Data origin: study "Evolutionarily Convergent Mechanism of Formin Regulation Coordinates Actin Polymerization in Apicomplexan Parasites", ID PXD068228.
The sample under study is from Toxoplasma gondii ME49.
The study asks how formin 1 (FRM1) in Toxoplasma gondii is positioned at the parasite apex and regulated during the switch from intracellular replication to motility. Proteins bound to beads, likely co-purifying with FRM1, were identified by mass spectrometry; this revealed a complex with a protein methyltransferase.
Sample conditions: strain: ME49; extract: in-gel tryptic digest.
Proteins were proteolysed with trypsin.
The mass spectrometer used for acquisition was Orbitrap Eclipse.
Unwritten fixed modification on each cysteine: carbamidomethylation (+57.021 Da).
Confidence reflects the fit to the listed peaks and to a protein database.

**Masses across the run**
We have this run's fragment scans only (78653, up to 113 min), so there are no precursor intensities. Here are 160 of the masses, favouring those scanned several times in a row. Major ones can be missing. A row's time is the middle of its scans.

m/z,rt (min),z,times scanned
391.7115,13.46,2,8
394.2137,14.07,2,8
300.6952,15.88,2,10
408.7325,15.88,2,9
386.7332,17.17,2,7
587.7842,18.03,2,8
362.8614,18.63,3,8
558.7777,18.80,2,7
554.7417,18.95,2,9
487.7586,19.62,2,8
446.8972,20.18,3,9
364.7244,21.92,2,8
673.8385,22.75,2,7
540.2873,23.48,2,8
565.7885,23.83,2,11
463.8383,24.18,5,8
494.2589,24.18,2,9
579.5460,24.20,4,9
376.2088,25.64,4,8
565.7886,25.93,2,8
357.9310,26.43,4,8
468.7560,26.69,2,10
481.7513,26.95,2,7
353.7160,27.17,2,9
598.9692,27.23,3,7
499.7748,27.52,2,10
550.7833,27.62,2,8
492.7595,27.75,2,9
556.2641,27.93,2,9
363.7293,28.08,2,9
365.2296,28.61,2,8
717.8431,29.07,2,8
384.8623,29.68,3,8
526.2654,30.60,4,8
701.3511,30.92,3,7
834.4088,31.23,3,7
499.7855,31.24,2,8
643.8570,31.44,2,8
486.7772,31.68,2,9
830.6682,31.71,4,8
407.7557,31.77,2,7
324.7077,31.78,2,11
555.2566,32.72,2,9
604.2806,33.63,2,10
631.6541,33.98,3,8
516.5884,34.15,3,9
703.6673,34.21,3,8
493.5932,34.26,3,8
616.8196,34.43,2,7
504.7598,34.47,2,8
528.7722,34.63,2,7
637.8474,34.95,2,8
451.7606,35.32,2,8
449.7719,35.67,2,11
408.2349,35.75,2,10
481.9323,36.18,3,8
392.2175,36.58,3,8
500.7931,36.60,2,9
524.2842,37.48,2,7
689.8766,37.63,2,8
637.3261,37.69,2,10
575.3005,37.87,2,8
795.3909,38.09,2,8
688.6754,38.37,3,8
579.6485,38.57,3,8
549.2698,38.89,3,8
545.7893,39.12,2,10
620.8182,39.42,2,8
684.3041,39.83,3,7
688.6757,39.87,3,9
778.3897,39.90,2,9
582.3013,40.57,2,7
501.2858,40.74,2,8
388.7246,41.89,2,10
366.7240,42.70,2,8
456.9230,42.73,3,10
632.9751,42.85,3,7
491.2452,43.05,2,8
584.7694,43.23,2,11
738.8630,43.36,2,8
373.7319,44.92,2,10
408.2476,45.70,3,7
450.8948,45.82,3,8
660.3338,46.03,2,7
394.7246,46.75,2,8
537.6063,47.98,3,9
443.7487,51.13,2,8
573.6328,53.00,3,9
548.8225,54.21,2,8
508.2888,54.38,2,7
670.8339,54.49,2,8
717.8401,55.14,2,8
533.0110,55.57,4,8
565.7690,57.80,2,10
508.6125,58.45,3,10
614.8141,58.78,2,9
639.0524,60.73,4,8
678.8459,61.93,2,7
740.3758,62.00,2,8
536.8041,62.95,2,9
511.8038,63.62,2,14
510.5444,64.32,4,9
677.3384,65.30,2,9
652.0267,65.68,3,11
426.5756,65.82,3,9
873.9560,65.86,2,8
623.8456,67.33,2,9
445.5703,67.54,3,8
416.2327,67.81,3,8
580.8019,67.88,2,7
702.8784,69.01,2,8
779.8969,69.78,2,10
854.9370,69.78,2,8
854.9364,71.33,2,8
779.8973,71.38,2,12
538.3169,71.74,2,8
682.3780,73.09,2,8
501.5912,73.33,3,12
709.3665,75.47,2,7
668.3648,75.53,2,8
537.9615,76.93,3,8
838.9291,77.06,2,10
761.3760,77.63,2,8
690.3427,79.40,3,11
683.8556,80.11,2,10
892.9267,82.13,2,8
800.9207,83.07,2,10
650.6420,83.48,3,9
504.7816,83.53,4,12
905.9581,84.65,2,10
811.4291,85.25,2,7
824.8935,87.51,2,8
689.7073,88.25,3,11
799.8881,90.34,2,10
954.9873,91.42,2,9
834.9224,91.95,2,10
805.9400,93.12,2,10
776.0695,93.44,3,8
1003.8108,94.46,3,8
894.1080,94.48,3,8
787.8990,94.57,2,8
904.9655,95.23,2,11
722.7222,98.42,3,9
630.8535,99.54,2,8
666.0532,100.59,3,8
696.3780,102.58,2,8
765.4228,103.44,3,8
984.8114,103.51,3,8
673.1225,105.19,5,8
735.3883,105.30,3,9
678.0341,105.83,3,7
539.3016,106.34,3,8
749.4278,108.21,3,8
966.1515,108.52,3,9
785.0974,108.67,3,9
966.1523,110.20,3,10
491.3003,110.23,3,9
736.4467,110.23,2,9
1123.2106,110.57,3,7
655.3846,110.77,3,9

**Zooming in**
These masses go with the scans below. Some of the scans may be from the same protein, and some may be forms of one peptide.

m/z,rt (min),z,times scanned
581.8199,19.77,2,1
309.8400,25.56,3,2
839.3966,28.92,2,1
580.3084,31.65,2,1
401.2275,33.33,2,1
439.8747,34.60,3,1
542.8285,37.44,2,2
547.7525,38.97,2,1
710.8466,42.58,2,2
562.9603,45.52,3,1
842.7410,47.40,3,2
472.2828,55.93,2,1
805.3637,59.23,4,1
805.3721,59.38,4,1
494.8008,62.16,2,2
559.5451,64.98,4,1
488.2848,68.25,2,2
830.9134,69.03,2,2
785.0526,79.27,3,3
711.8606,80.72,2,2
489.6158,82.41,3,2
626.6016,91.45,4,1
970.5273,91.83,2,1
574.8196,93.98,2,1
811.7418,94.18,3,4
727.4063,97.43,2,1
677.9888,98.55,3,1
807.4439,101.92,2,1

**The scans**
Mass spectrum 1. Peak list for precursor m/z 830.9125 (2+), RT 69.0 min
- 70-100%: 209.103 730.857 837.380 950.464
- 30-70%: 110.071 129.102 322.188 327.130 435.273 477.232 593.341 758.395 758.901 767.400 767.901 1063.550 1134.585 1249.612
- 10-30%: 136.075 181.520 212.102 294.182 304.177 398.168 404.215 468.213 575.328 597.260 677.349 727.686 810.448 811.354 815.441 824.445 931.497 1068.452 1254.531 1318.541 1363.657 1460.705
Rank 1: ISPNDALLCTVSQDK - very high
From: WD domain, G-beta repeat-containing protein (TGME49_214200, S8ET28)
Marked peaks: y1-H2O (129.102) | int. PND (327.130) | int. PNDA (398.168) | y4 (477.232) | y6 (677.349) | y13++ (730.857) | y7 (837.380) | y8 (950.464) | y9 (1063.550) | y10 (1134.585) | y11 (1249.612) | y12 (1363.657) | y13 (1460.705)

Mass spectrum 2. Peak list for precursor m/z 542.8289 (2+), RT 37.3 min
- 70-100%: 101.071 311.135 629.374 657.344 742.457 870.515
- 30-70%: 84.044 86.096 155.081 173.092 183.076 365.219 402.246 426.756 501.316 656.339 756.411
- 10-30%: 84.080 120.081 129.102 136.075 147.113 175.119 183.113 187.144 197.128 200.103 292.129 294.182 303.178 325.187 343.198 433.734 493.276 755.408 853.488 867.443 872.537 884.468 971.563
Rank 1: LTQLQVVQR - very high
From: WD domain, G-beta repeat-containing protein (TGME49_214200, S8ET28)
Marked peaks: Imm-Q-NH3 (84.044) | Imm-L/I (86.096) | Imm-Q (101.071) | y1 (175.119) | a2 (187.144) | b2-H2O (197.128) | y2 (303.178) | b3-H2O (325.187) | b3 (343.198) | y3 (402.246) | y4 (501.316) | y5 (629.374) | y6 (742.457) | y7-NH3 (853.488) | y7 (870.515) | y8 (971.563)

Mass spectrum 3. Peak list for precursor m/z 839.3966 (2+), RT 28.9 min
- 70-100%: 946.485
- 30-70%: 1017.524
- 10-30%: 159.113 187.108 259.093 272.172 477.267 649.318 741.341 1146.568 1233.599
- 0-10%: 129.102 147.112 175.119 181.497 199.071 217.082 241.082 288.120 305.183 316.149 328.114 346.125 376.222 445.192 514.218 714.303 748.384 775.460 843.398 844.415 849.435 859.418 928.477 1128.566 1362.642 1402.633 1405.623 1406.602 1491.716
Rank 1: SVEESEAPTVGDTASAK - very high
From: Transmembrane protein (TGME49_278030, S8GAL4)
Marked peaks: y1-H2O (129.102) | y1 (147.112) | a2 (159.113) | b2 (187.108) | int. ES-H2O (199.071) | int. ES (217.082) | int. EE-H2O (241.082) | int. EE (259.093) | int. SEA (288.120) | y3 (305.183) | b3 (316.149) | int. EES-H2O (328.114) | int. EES (346.125) | y4 (376.222) | b4 (445.192) | y5 (477.267) | b5-H2O (514.218) | y7 (649.318) | b7-H2O (714.303) | y8 (748.384) | y9 (849.435) | y10-H2O (928.477) | y10 (946.485) | y11 (1017.524) | y12-H2O (1128.566) | y12 (1146.568) | y13 (1233.599) | y14 (1362.642)

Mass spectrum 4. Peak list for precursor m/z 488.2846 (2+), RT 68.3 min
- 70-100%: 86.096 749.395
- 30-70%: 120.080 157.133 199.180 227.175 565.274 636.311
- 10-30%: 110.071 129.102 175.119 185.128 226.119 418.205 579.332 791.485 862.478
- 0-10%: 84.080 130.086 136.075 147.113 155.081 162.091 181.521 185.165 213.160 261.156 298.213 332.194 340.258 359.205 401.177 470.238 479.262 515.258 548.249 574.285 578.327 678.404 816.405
Rank 1: LLLAFGGER - very high
From: WD domain, G-beta repeat-containing protein (TGME49_214200, S8ET28)
Marked peaks: Imm-L/I (86.096) | Imm-F (120.080) | int. LA-CO (157.133) | y1 (175.119) | int. LA (185.128) | a2 (199.180) | b2 (227.175) | int. LLA (298.213) | int. LAF (332.194) | b3 (340.258) | y4-NH3 (401.177) | y4 (418.205) | y5-NH3 (548.249) | y5 (565.274) | y6 (636.311) | y7 (749.395) | y8 (862.478)

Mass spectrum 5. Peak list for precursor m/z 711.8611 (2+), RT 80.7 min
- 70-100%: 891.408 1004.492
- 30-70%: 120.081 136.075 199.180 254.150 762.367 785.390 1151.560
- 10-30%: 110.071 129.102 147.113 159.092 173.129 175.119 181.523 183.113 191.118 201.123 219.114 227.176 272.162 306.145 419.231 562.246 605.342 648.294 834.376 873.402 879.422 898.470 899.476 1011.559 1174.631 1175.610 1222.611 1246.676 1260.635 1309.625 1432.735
Rank 1: LSAFLESLEEER - very high
From: WD domain, G-beta repeat-containing protein (TGME49_214200, S8ET28)
Marked peaks: Imm-F (120.081) | a2 (173.129) | y1 (175.119) | b2-H2O (183.113) | int. AF-CO (191.118) | b2 (201.123) | int. AF (219.114) | b3-H2O (254.150) | b3 (272.162) | int. SAF (306.145) | b4 (419.231) | y4 (562.246) | y6 (762.367) | y7-H2O (873.402) | y7 (891.408) | y8 (1004.492) | y9 (1151.560) | y10 (1222.611) | y11 (1309.625)
Probable co-eluting peptide: LLFANAADAAYLLSEEHKR, charge 3, m/z 711.37; its peaks: b2 (227.176) | y6 (785.390) | y7 (898.470) | y8 (1011.559) | y9 (1174.631)

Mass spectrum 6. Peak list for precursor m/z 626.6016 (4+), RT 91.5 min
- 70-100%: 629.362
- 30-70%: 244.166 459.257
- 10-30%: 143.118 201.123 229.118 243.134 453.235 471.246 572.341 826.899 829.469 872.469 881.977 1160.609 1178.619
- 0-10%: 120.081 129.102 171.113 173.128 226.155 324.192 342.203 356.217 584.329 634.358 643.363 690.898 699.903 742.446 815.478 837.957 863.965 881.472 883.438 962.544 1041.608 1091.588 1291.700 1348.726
Rank 1: EVIELPIKHPELFESLGISQPK - very high
From: Tat-binding family protein, putative (TGME49_261010, A0A125YT33)
Marked peaks: Imm-F (120.081) | y1-H2O (129.102) | int. LG-CO (143.118) | int. LG (171.113) | a2 (201.123) | y2-H2O (226.155) | b2 (229.118) | int. IE (243.134) | y2 (244.166) | b3-H2O (324.192) | b3 (342.203) | int. IEL (356.217) | b4-H2O (453.235) | y4 (459.257) | b4 (471.246) | y5 (572.341) | b5 (584.329) | y6 (629.362) | b11-H2O++ (634.358) | b11++ (643.363) | b12-H2O++ (690.898) | b12++ (699.903) | y7 (742.446) | b14++ (837.957) | b15-H2O++ (872.469) | b15++ (881.472) | b15++ iso1 (881.977) | b9-H2O (1041.608)

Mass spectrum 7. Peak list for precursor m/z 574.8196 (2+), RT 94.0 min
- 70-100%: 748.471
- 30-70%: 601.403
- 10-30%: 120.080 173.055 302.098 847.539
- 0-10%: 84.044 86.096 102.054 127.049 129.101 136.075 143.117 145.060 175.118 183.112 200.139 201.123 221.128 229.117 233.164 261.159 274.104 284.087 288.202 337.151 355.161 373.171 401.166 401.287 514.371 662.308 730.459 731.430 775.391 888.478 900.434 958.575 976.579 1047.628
Rank 1: GDEVFSLLLR - very high
From: WD domain, G-beta repeat-containing protein (TGME49_214200, S8ET28)
Marked peaks: Imm-E-H2O (84.044) | Imm-L/I (86.096) | Imm-E (102.054) | Imm-F (120.080) | a2 (145.060) | b2 (173.055) | y1 (175.118) | int. SL-H2O (183.112) | int. SL (201.123) | int. EV (229.117) | a3 (274.104) | b3-H2O (284.087) | y2 (288.202) | b3 (302.098) | a4 (373.171) | b4 (401.166) | y3 (401.287) | y4 (514.371) | y5 (601.403) | y6-H2O (730.459) | y6 (748.471) | y7 (847.539) | y8-H2O (958.575) | y8 (976.579)

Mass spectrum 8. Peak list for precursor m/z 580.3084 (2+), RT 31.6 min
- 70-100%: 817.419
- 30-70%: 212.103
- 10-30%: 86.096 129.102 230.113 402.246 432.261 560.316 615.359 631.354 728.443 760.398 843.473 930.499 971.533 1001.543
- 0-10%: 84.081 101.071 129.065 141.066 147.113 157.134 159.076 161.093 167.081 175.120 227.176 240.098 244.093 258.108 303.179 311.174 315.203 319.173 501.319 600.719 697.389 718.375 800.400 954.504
Rank 1: ASALGEAQLSGR - very high
From: WD domain, G-beta repeat-containing protein (TGME49_214200, S8ET28)
Marked peaks: Imm-L/I (86.096) | Imm-Q (101.071) | b2-H2O (141.066) | b2 (159.076) | y1 (175.120) | b3-H2O (212.103) | b3 (230.113) | int. GEA-H2O (240.098) | int. GEA (258.108) | y3 (319.173) | y4 (432.261) | y5 (560.316) | y6 (631.354) | y7 (760.398) | y8-NH3 (800.400) | y8 (817.419) | y9 (930.499) | y10 (1001.543)

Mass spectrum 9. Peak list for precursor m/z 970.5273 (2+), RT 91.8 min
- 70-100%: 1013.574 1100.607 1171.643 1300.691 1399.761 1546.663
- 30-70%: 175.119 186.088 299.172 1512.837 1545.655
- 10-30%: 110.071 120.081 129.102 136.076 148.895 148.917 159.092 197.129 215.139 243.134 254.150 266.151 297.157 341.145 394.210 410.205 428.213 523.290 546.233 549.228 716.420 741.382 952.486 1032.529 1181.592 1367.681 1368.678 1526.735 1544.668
Rank 1: ELGQIVEASPSLNSLLNR - high
From: Transmembrane protein (TGME49_278030, S8GAL4)
Marked peaks: y1 (175.119) | int. GQ (186.088) | a2 (215.139) | b2 (243.134) | int. LGQ (299.172) | b4-H2O (410.205) | b4 (428.213) | b5-H2O (523.290) | y9 (1013.574) | y10 (1100.607) | y11 (1171.643) | y12 (1300.691) | y13 (1399.761) | y14 (1512.837)

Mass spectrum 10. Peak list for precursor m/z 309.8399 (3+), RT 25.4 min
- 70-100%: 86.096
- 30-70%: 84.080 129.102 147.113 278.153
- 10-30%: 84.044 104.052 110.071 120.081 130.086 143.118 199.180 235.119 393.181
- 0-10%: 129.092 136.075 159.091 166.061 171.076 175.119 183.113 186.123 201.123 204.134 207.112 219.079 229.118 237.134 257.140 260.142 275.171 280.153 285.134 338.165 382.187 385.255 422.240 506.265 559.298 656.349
Rank 1: TGIPHFAGK - very high
From: Uncharacterized protein (TGME49_288290, S8EWP1)
Marked peaks: Imm-K-NH3 (84.080) | Imm-L/I (86.096) | Imm-H (110.071) | Imm-F (120.081) | y1-H2O (129.102) | y1-NH3 (130.086) | y1 (147.113) | y2-H2O (186.123) | y2 (204.134) | int. PH (235.119) | int. HF-CO (257.140) | y3 (275.171) | y5++ (280.153) | int. HF (285.134) | int. PHF (382.187) | y4 (422.240) | y5 (559.298) | y6 (656.349)

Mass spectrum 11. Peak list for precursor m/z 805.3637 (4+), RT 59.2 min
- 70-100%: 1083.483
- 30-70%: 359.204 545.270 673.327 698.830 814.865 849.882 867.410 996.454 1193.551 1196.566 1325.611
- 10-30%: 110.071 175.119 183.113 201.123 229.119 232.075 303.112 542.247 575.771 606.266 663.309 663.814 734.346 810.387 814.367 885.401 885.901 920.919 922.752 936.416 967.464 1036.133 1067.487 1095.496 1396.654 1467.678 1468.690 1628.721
Rank 1: LDGPAGEGHPVGYQAAACAAELSEGHQGEPSR - very high
From: WD domain, G-beta repeat-containing protein (TGME49_214200, S8ET28)
Marked peaks: Imm-H (110.071) | y1 (175.119) | a2 (201.123) | b2 (229.119) | int. AC (232.075) | int. AAC (303.112) | y3 (359.204) | y10++ (542.247) | y5 (545.270) | y12++ (663.309) | y12++ iso1 (663.814) | y6 (673.327) | y13++ (698.830) | y14++ (734.346) | y7 (810.387) | y15++ (814.367) | y15++ iso1 (814.865) | y16++ (849.882) | y8 (867.410) | y17++ (885.401) | y17++ iso1 (885.901) | y18++ (920.919) | y9 (996.454) | y10 (1083.483) | y11 (1196.566) | y12 (1325.611) | y13 (1396.654) | y14 (1467.678) | y14 iso1 (1468.690)

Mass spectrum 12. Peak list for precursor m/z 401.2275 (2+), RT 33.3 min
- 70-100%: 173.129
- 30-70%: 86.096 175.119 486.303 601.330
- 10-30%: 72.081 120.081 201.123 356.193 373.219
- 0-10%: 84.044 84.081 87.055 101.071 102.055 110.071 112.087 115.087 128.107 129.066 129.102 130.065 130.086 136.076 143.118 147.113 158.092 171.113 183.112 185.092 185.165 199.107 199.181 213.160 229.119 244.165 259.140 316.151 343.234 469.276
Rank 1: SIDLPTR - high
From: WD domain, G-beta repeat-containing protein (TGME49_214200, S8ET28)
Marked peaks: Imm-L/I (86.096) | Imm-R-NH3 (112.087) | y1-NH3 (158.092) | int. PT-CO (171.113) | a2 (173.129) | y1 (175.119) | b2-H2O (183.112) | int. PT (199.107) | b2 (201.123) | int. ID (229.119) | y2-NH3 (259.140) | b3 (316.151) | y3-NH3 (356.193) | y3 (373.219) | y4-NH3 (469.276) | y4 (486.303) | y5 (601.330)

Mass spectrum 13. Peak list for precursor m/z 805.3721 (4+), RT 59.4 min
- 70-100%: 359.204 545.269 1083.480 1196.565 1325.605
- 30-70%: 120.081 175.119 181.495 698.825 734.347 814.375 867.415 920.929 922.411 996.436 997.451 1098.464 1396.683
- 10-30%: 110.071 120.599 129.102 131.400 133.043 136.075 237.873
Same precursor as scan 11 and at about the same time. Recurring here: scan 11's y8, y9, y10, y11, y12, y13++, y14++ and y18++.
Rank 1: LDGPAGEGHPVGYQAAACAAELSEGHQGEPSR - high
From: WD domain, G-beta repeat-containing protein (TGME49_214200, S8ET28)
Marked peaks: Imm-H (110.071) | Imm-C(cam) (133.043) | Imm-Y (136.075) | y1 (175.119) | y3 (359.204) | y5 (545.269) | y13++ (698.825) | y14++ (734.347) | y8 (867.415) | y18++ (920.929) | y27+++ (922.411) | y9 (996.436) | y30+++ (997.451) | y10 (1083.480) | y11 (1196.565) | y12 (1325.605)

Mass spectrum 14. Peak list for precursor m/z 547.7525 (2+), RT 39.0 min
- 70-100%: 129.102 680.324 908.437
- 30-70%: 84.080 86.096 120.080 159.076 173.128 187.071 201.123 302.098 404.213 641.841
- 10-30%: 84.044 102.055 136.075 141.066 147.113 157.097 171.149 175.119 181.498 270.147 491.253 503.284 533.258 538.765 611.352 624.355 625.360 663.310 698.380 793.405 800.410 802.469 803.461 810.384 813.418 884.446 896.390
Rank 1: GEDIFEGAEK - very high
From: WD domain, G-beta repeat-containing protein (TGME49_214200, S8ET28)
Marked peaks: Imm-E-H2O (84.044) | Imm-K-NH3 (84.080) | Imm-L/I (86.096) | Imm-E (102.055) | Imm-F (120.080) | y1-H2O (129.102) | y1 (147.113) | a2 (159.076) | b2 (187.071) | b3 (302.098) | y4 (404.213) | y5 (533.258) | y6 (680.324) | y7 (793.405) | y8 (908.437)

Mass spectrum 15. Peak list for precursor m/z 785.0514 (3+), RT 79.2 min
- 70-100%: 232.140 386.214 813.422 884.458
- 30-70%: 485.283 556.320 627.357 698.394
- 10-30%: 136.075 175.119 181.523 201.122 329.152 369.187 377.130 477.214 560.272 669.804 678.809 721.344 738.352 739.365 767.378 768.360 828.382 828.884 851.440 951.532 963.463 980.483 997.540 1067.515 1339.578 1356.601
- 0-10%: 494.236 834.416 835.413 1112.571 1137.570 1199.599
Rank 1: QLHDPFLESSSDLADAAAVPNR - very high
From: Uncharacterized protein (TGME49_288290, S8EWP1)
Marked peaks: y1 (175.119) | y3-NH3 (369.187) | int. SSSD (377.130) | y3 (386.214) | b4-NH3 (477.214) | y4 (485.283) | b4 (494.236) | y5 (556.320) | y6 (627.357) | b12-H2O++ (669.804) | b12++ (678.809) | y7 (698.394) | b6 (738.352) | y8 (813.422) | b15++ (828.382) | b15++ iso1 (828.884) | b7-NH3 (834.416) | b7-NH3 iso1 (835.413) | b7 (851.440) | y9 (884.458) | b8-NH3 (963.463) | b8 (980.483) | y10 (997.540) | b9 (1067.515) | y11 (1112.571) | y12 (1199.599) | b12-NH3 (1339.578) | b12 (1356.601)

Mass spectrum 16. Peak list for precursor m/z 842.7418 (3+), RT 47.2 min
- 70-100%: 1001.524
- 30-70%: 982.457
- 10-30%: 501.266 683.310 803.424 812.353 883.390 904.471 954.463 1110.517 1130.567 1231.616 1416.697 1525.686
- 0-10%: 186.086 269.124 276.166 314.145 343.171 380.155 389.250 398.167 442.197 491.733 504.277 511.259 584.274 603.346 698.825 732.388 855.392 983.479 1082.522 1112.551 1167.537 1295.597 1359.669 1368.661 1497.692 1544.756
Rank 1: GREPAGDEAVQGQTEPTAEVDITR - very high
From: Uncharacterized protein (TGME49_288290, S8EWP1)
Marked peaks: int. QG (186.086) | y2 (276.166) | int. QGQ (314.145) | b3 (343.171) | y3 (389.250) | b8-NH3++ (398.167) | b9++ (442.197) | b10++ (491.733) | y9++ (501.266) | y4 (504.277) | b5 (511.259) | b12++ (584.274) | y5 (603.346) | b7 (683.310) | b14++ (698.825) | y6 (732.388) | y7 (803.424) | b8 (812.353) | a9 (855.392) | b9 (883.390) | y8 (904.471) | a10 (954.463) | b10 (982.457) | y9 (1001.524) | a11 (1082.522) | b11 (1110.517) | y10-H2O (1112.551) | y10 (1130.567) | b12 (1167.537) | y11 (1231.616) | b13 (1295.597) | y12 (1359.669) | y13 (1416.697) | a15 (1497.692) | b15 (1525.686) | y14 (1544.756)

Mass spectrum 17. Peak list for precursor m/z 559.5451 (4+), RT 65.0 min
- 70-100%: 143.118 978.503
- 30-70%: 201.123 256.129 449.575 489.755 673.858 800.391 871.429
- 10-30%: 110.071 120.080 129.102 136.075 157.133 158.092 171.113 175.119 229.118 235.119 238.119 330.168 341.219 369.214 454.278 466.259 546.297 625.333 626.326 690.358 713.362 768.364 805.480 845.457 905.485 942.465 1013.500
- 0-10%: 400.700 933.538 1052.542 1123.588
Rank 1: GINASTPHALLFAAASSGDHAVK - high
From: WD domain, G-beta repeat-containing protein (TGME49_214200, S8ET28)
Marked peaks: Imm-H (110.071) | Imm-F (120.080) | y1-H2O (129.102) | a2 (143.118) | b2 (171.113) | y8++ (400.700) | y4 (454.278) | y6 (626.326) | y7 (713.362) | y8 (800.391) | y9 (871.429) | y10 (942.465) | y11 (1013.500)

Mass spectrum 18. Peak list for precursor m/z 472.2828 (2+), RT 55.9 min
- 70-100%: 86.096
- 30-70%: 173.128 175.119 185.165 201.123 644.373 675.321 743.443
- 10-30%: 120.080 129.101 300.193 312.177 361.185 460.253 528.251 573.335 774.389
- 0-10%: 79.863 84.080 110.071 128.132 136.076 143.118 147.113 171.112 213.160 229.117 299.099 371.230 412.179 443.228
Rank 1: SLVALVGER - very high
From: WD domain, G-beta repeat-containing protein (TGME49_214200, S8ET28)
Marked peaks: Imm-L/I (86.096) | int. VA-CO (143.118) | int. VA (171.112) | a2 (173.128) | y1 (175.119) | int. LV-CO (185.165) | b2 (201.123) | int. LV (213.160) | b3 (300.193) | y3 (361.185) | b4 (371.230) | y4-NH3 (443.228) | y4 (460.253) | y5 (573.335) | y6 (644.373) | y7 (743.443)

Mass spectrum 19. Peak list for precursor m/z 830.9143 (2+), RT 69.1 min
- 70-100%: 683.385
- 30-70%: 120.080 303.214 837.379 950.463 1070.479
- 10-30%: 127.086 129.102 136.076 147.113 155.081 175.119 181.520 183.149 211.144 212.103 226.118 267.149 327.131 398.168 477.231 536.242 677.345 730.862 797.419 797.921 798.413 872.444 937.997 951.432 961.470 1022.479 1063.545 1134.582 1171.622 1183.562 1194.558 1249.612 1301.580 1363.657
Same precursor as scan 1 and at about the same time. Shared peaks include scan 1's y6, y7, y8, y9, y10, y11, y12 and y13++.
Rank 1: ISPNDALLCTVSQDK - very high
From: WD domain, G-beta repeat-containing protein (TGME49_214200, S8ET28)
Marked peaks: y1-H2O (129.102) | y1 (147.113) | int. PND (327.131) | int. PNDA (398.168) | y4 (477.231) | y6 (677.345) | y13++ (730.862) | y7 (837.379) | y8 (950.463) | y9 (1063.545) | y10 (1134.582) | y11 (1249.612) | y12 (1363.657)

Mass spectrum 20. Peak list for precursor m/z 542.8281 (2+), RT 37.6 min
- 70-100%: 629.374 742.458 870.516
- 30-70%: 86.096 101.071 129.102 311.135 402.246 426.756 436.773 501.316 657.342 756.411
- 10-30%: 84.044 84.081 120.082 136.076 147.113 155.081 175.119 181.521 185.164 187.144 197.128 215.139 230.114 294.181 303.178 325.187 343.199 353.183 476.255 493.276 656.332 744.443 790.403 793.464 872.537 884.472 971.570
The same precursor as scan 2 and at about the same time. The peaks in common include that scan's y1, y2, y3, y4, y5, y6, y7 and y8.
Rank 1: LTQLQVVQR - very high
From: WD domain, G-beta repeat-containing protein (TGME49_214200, S8ET28)
Marked peaks: Imm-Q-NH3 (84.044) | Imm-L/I (86.096) | Imm-Q (101.071) | y1 (175.119) | a2 (187.144) | b2-H2O (197.128) | b2 (215.139) | int. TQ (230.114) | y2 (303.178) | b3-H2O (325.187) | b3 (343.199) | y3 (402.246) | y4 (501.316) | y5 (629.374) | y6 (742.458) | y7 (870.516) | y8 (971.570)

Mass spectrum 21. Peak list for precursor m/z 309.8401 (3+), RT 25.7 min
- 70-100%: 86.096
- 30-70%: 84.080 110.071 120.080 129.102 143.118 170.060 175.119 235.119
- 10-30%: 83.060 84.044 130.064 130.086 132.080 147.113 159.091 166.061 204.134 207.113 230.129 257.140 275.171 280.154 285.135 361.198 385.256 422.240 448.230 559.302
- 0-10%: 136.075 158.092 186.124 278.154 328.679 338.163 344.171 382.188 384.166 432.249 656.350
Same precursor as scan 10 and at about the same time. Recurring here: that scan's y1, y2, y3, y4, y5, y5++ and y6.
Rank 1: TGIPHFAGK - very high
From: Uncharacterized protein (TGME49_288290, S8EWP1)
Marked peaks: Imm-K-NH3 (84.080) | Imm-L/I (86.096) | Imm-H (110.071) | Imm-F (120.080) | y1-H2O (129.102) | y1-NH3 (130.086) | y1 (147.113) | y2-H2O (186.124) | y2 (204.134) | y3 (275.171) | y5++ (280.154) | y6++ (328.679) | int. PHF (382.188) | y4 (422.240) | y5 (559.302) | y6 (656.350)

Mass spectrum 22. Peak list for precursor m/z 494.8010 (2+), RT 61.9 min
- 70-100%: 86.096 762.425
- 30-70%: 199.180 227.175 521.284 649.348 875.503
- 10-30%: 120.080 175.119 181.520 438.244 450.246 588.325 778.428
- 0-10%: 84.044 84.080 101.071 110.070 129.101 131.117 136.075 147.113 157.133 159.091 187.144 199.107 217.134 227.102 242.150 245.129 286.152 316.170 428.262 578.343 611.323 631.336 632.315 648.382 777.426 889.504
Rank 1: ILLQAFQR - very high
From: WD domain, G-beta repeat-containing protein (TGME49_214200, S8ET28)
Marked peaks: Imm-Q-NH3 (84.044) | Imm-L/I (86.096) | Imm-Q (101.071) | Imm-F (120.080) | y1 (175.119) | a2 (199.180) | b2 (227.175) | int. LQ (242.150) | y2-NH3 (286.152) | y3 (450.246) | y4 (521.284) | y5-NH3 (632.315) | y5 (649.348) | y6 (762.425) | y7 (875.503)

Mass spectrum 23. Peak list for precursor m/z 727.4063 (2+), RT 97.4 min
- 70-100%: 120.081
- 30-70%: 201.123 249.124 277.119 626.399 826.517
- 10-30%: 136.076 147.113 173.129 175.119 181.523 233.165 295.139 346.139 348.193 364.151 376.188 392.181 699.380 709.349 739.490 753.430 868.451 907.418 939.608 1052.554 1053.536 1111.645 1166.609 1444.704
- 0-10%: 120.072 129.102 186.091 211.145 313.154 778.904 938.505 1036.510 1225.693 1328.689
Rank 1: DLNGDLSLPQLLR - very high
From: WD domain, G-beta repeat-containing protein (TGME49_214200, S8ET28)
Marked peaks: y1 (175.119) | a2 (201.123) | y5 (626.399) | y6 (739.490) | y7 (826.517) | y8 (939.608) | b10-NH3 (1036.510) | b10 (1053.536) | y10 (1111.645) | b11 (1166.609) | y11 (1225.693)
Probable co-eluting peptide: FESLFIDYINANHQDILK, charge 3, m/z 727.37; its peaks: y1 (147.113) | b2 (277.119) | b3 (364.151) | y6 (753.430) | y8 (938.505) | y9 (1052.554)

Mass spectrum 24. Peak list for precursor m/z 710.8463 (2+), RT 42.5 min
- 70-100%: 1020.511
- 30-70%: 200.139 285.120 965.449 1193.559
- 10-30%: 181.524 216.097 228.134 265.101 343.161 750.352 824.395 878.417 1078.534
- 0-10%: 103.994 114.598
Rank 1: NIDLSQCTVNTR - high
From: Tat-binding family protein, putative (TGME49_261010, A0A125YT33)
Marked peaks: a2 (200.139) | int. SQ (216.097) | b2 (228.134) | b3 (343.161) | y6 (750.352) | y7 (878.417) | y8 (965.449) | y9 (1078.534) | y10 (1193.559)

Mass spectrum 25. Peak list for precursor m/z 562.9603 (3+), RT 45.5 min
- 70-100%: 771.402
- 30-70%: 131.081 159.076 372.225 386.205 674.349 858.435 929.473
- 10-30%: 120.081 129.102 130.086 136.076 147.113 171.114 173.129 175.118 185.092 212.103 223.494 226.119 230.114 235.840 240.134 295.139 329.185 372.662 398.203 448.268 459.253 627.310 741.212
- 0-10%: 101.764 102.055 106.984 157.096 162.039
Rank 1: SAASVAASLASPSQSPQK - very high
From: WD domain, G-beta repeat-containing protein (TGME49_214200, S8ET28)
Marked peaks: y1-H2O (129.102) | y1-NH3 (130.086) | a2 (131.081) | y1 (147.113) | int. SP-CO (157.096) | b2 (159.076) | int. VA (171.114) | int. SP (185.092) | b3-H2O (212.103) | int. PQ (226.119) | b3 (230.114) | int. AASV (329.185) | y3 (372.225) | y7++ (386.205) | b5-H2O (398.203) | y4 (459.253) | b8-H2O (627.310) | y6 (674.349) | y7 (771.402) | y8 (858.435) | y9 (929.473)

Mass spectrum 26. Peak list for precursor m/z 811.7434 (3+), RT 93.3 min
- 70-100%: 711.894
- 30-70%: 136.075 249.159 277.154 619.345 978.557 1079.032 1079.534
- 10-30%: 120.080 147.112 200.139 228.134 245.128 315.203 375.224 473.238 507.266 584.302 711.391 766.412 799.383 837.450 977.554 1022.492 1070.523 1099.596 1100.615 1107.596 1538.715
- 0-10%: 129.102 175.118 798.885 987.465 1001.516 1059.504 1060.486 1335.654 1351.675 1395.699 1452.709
Rank 1: YLLAGRPSSSSTDNFAFPFLDK - high
From: Uncharacterized protein (TGME49_288290, S8EWP1)
Marked peaks: Imm-F (120.080) | y1-H2O (129.102) | Imm-Y (136.075) | y1 (147.112) | int. FP (245.128) | a2 (249.159) | b2 (277.154) | y3 (375.224) | int. PFLD (473.238) | y5 (619.345) | y6 (766.412) | b15++ (798.885) | b15++ iso1 (799.383) | y7 (837.450) | y19++ (1022.492) | y20-NH3++ (1070.523) | y20++ (1079.032) | y20++ iso1 (1079.534) | b13 (1335.654)

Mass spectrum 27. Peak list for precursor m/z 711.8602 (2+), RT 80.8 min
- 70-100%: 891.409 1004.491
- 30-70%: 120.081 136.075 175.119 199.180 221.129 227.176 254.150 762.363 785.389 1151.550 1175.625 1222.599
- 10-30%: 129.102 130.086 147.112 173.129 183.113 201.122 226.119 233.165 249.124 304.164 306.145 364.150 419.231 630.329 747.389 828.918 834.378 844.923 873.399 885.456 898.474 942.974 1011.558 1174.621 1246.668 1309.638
The same precursor as scan 5 and at about the same time. The peaks in common include scan 5's b4, y1, y6, y7, y8, y9, y10 and y11.
Rank 1: LSAFLESLEEER - very high
From: WD domain, G-beta repeat-containing protein (TGME49_214200, S8ET28)
Marked peaks: Imm-F (120.081) | a2 (173.129) | y1 (175.119) | b2-H2O (183.113) | b2 (201.122) | b3-H2O (254.150) | y2 (304.164) | int. SAF (306.145) | b4 (419.231) | y6 (762.363) | y7-H2O (873.399) | y7 (891.409) | y8 (1004.491) | y9 (1151.550) | y10 (1222.599) | y11 (1309.638)
Probable co-eluting peptide: LLFANAADAAYLLSEEHKR, charge 3, m/z 711.37; its peaks: b2 (227.176) | y6 (785.389) | y7 (898.474) | y8 (1011.558) | y9 (1174.621)

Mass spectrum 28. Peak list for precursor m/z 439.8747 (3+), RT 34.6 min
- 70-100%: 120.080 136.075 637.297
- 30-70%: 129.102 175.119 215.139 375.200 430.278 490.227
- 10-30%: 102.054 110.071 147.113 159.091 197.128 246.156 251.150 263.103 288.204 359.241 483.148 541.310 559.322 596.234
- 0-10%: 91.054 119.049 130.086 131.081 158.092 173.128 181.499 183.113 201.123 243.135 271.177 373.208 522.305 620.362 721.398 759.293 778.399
Rank 1: LHDDDYEAALR - very high
From: Transmembrane protein (TGME49_278030, S8GAL4)
Marked peaks: Imm-E (102.054) | Imm-H (110.071) | Imm-Y (136.075) | y1-NH3 (158.092) | y1 (175.119) | b2 (251.150) | y2-NH3 (271.177) | y2 (288.204) | y3 (359.241) | y4 (430.278) | int. HDDD (483.148) | y5-H2O (541.310) | y5 (559.322) | b5 (596.234) | b6 (759.293)

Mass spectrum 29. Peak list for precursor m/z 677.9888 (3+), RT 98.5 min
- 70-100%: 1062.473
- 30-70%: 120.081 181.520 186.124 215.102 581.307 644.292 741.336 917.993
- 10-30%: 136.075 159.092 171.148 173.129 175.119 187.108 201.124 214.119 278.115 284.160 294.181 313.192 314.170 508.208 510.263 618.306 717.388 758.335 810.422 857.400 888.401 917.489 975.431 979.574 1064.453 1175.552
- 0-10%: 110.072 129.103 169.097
Rank 1: NVSDVENVISSFCAYTAR - very high
From: WD domain, G-beta repeat-containing protein (TGME49_214200, S8ET28)
Marked peaks: Imm-F (120.081) | Imm-Y (136.075) | int. VS-H2O (169.097) | int. IS-CO (173.129) | y1 (175.119) | a2 (186.124) | int. VS (187.108) | int. IS (201.124) | b2 (214.119) | int. DV (215.102) | y4 (510.263) | y5 (581.307) | b6 (644.292) | y6 (741.336) | b7 (758.335) | b8 (857.400) | y7 (888.401) | y8 (975.431) | y9 (1062.473) | y10 (1175.552)

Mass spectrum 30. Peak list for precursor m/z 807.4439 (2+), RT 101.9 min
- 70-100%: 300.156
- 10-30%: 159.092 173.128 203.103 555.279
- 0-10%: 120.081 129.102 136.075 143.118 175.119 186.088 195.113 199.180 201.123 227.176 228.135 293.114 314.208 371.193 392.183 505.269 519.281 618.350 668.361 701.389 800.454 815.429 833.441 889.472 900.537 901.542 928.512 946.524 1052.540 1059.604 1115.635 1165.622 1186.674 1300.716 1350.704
Rank 1: LIYEVQSLLPSAPPS - very high
From: Uncharacterized protein (TGME49_288290, S8EWP1)
Marked peaks: Imm-Y (136.075) | int. SL-CO (173.128) | int. PP (195.113) | a2 (199.180) | int. SL (201.123) | y2 (203.103) | b2 (227.176) | int. VQ (228.135) | int. YE (293.114) | y3 (300.156) | int. SLL (314.208) | y4 (371.193) | int. YEV (392.183) | int. IYEV (505.269) | b4 (519.281) | y6 (555.279) | b5 (618.350) | y7 (668.361) | b7-H2O (815.429) | b7 (833.441) | b8-H2O (928.512) | b8 (946.524) | b9 (1059.604)

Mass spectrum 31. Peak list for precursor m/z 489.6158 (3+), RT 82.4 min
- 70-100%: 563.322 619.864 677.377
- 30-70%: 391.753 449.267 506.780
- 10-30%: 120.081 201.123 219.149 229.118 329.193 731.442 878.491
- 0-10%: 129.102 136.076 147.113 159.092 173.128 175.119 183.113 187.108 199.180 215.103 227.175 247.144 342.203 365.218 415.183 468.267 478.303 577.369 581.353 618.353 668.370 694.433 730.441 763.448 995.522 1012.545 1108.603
Rank 1: IDILDDALLRPGR - very high
From: Tat-binding family protein, putative (TGME49_261010, A0A125YT33)
Marked peaks: y1 (175.119) | int. IL-CO (199.180) | a2 (201.123) | int. IL (227.175) | b2 (229.118) | y3 (329.193) | b3 (342.203) | y7++ (391.753) | int. LDDA (415.183) | y8++ (449.267) | y4-NH3 (468.267) | y9++ (506.780) | y10++ (563.322) | y5-NH3 (581.353) | b11++ (618.353) | y11++ (619.864) | y12-H2O++ (668.370) | y12++ (677.377) | y6-NH3 (694.433) | y9-NH3 (995.522) | y9 (1012.545) | y10-NH3 (1108.603)

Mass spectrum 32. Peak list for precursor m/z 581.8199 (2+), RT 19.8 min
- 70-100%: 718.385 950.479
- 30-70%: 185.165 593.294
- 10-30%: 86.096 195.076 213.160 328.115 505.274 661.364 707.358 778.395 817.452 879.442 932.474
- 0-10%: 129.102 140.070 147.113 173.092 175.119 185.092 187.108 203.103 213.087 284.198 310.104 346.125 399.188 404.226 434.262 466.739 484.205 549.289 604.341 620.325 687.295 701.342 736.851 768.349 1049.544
Rank 1: IVATASADSTVK - very high
From: WD domain, G-beta repeat-containing protein (TGME49_214200, S8ET28)
Marked peaks: Imm-L/I (86.096) | y1-H2O (129.102) | y1 (147.113) | int. AT (173.092) | a2 (185.165) | b2 (213.160) | b3 (284.198) | y4 (434.262) | y10-H2O++ (466.739) | y5 (549.289) | y6 (620.325) | y7 (707.358) | y8 (778.395) | y9 (879.442) | y10-H2O (932.474) | y10 (950.479) | y11 (1049.544)
Probable co-eluting peptide: ETDVGGVTGATR, charge 2, m/z 581.79; its peaks: y1 (175.119) | b3 (346.125) | y4 (404.226) | y5 (505.274) | y6 (604.341) | y7 (661.364) | y8 (718.385) | y9 (817.452)

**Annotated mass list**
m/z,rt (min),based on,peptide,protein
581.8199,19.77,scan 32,IVATASADSTVK,"WD domain, G-beta repeat-containing protein (S8ET28)"
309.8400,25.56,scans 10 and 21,TGIPHFAGK,Uncharacterized protein (S8EWP1)
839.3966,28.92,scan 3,SVEESEAPTVGDTASAK,Transmembrane protein (S8GAL4)
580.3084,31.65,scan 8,ASALGEAQLSGR,"WD domain, G-beta repeat-containing protein (S8ET28)"
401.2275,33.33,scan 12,SIDLPTR,"WD domain, G-beta repeat-containing protein (S8ET28)"
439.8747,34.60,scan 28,LHDDDYEAALR,Transmembrane protein (S8GAL4)
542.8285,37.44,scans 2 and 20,LTQLQVVQR,"WD domain, G-beta repeat-containing protein (S8ET28)"
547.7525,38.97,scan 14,GEDIFEGAEK,"WD domain, G-beta repeat-containing protein (S8ET28)"
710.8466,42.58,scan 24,NIDLSQCTVNTR,"Tat-binding family protein, putative (A0A125YT33)"
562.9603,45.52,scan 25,SAASVAASLASPSQSPQK,"WD domain, G-beta repeat-containing protein (S8ET28)"
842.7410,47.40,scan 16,GREPAGDEAVQGQTEPTAEVDITR,Uncharacterized protein (S8EWP1)
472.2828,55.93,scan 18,SLVALVGER,"WD domain, G-beta repeat-containing protein (S8ET28)"
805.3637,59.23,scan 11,LDGPAGEGHPVGYQAAACAAELSEGHQGEPSR,"WD domain, G-beta repeat-containing protein (S8ET28)"
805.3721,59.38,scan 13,LDGPAGEGHPVGYQAAACAAELSEGHQGEPSR,"WD domain, G-beta repeat-containing protein (S8ET28)"
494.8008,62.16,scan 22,ILLQAFQR,"WD domain, G-beta repeat-containing protein (S8ET28)"
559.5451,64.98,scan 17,GINASTPHALLFAAASSGDHAVK,"WD domain, G-beta repeat-containing protein (S8ET28)"
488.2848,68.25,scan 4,LLLAFGGER,"WD domain, G-beta repeat-containing protein (S8ET28)"
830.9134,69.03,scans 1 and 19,ISPNDALLCTVSQDK,"WD domain, G-beta repeat-containing protein (S8ET28)"
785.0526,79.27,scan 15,QLHDPFLESSSDLADAAAVPNR,Uncharacterized protein (S8EWP1)
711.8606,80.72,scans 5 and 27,LSAFLESLEEER,"WD domain, G-beta repeat-containing protein (S8ET28)"
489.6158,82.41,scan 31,IDILDDALLRPGR,"Tat-binding family protein, putative (A0A125YT33)"
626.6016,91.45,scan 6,EVIELPIKHPELFESLGISQPK,"Tat-binding family protein, putative (A0A125YT33)"
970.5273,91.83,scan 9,ELGQIVEASPSLNSLLNR,Transmembrane protein (S8GAL4)
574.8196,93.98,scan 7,GDEVFSLLLR,"WD domain, G-beta repeat-containing protein (S8ET28)"
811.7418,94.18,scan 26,YLLAGRPSSSSTDNFAFPFLDK,Uncharacterized protein (S8EWP1)
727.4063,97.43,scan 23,DLNGDLSLPQLLR,"WD domain, G-beta repeat-containing protein (S8ET28)"
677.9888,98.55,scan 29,NVSDVENVISSFCAYTAR,"WD domain, G-beta repeat-containing protein (S8ET28)"
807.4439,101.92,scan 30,LIYEVQSLLPSAPPS,Uncharacterized protein (S8EWP1)

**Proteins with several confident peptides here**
- Scans 1, 2, 4, 5, 7, 8, 11, 12, 13, 14, 17, 18, 19, 20, 22, 23, 25, 27, 29 and 32: 16 peptides of WD domain, G-beta repeat-containing protein (TGME49_214200, S8ET28). These scans cover residues 287-295, 316-324, 498-522, 608-619, 643-651, 658-689, 793-815, 873-887, 921-932, 1053-1062, 1080-1087, 1120-1131, 1187-1199, 1238-1247 and 1251-1268 of its 1396 residues.
- Scans 3, 9 and 28: 3 peptides of Transmembrane protein (TGME49_278030, S8GAL4). These scans cover residues 608-624, 1246-1256 and 1357-1374 of its 2219 residues.
- Scans 6, 24 and 31: 3 peptides of Tat-binding family protein, putative (TGME49_261010, A0A125YT33). These scans cover residues 106-117, 167-188 and 301-313 of its 409 residues.
- Scans 10, 15, 16, 21, 26 and 30: 5 peptides of Uncharacterized protein (TGME49_288290, S8EWP1). These scans cover residues 130-151, 158-179, 230-238, 444-467 and 491-505 of its 505 residues.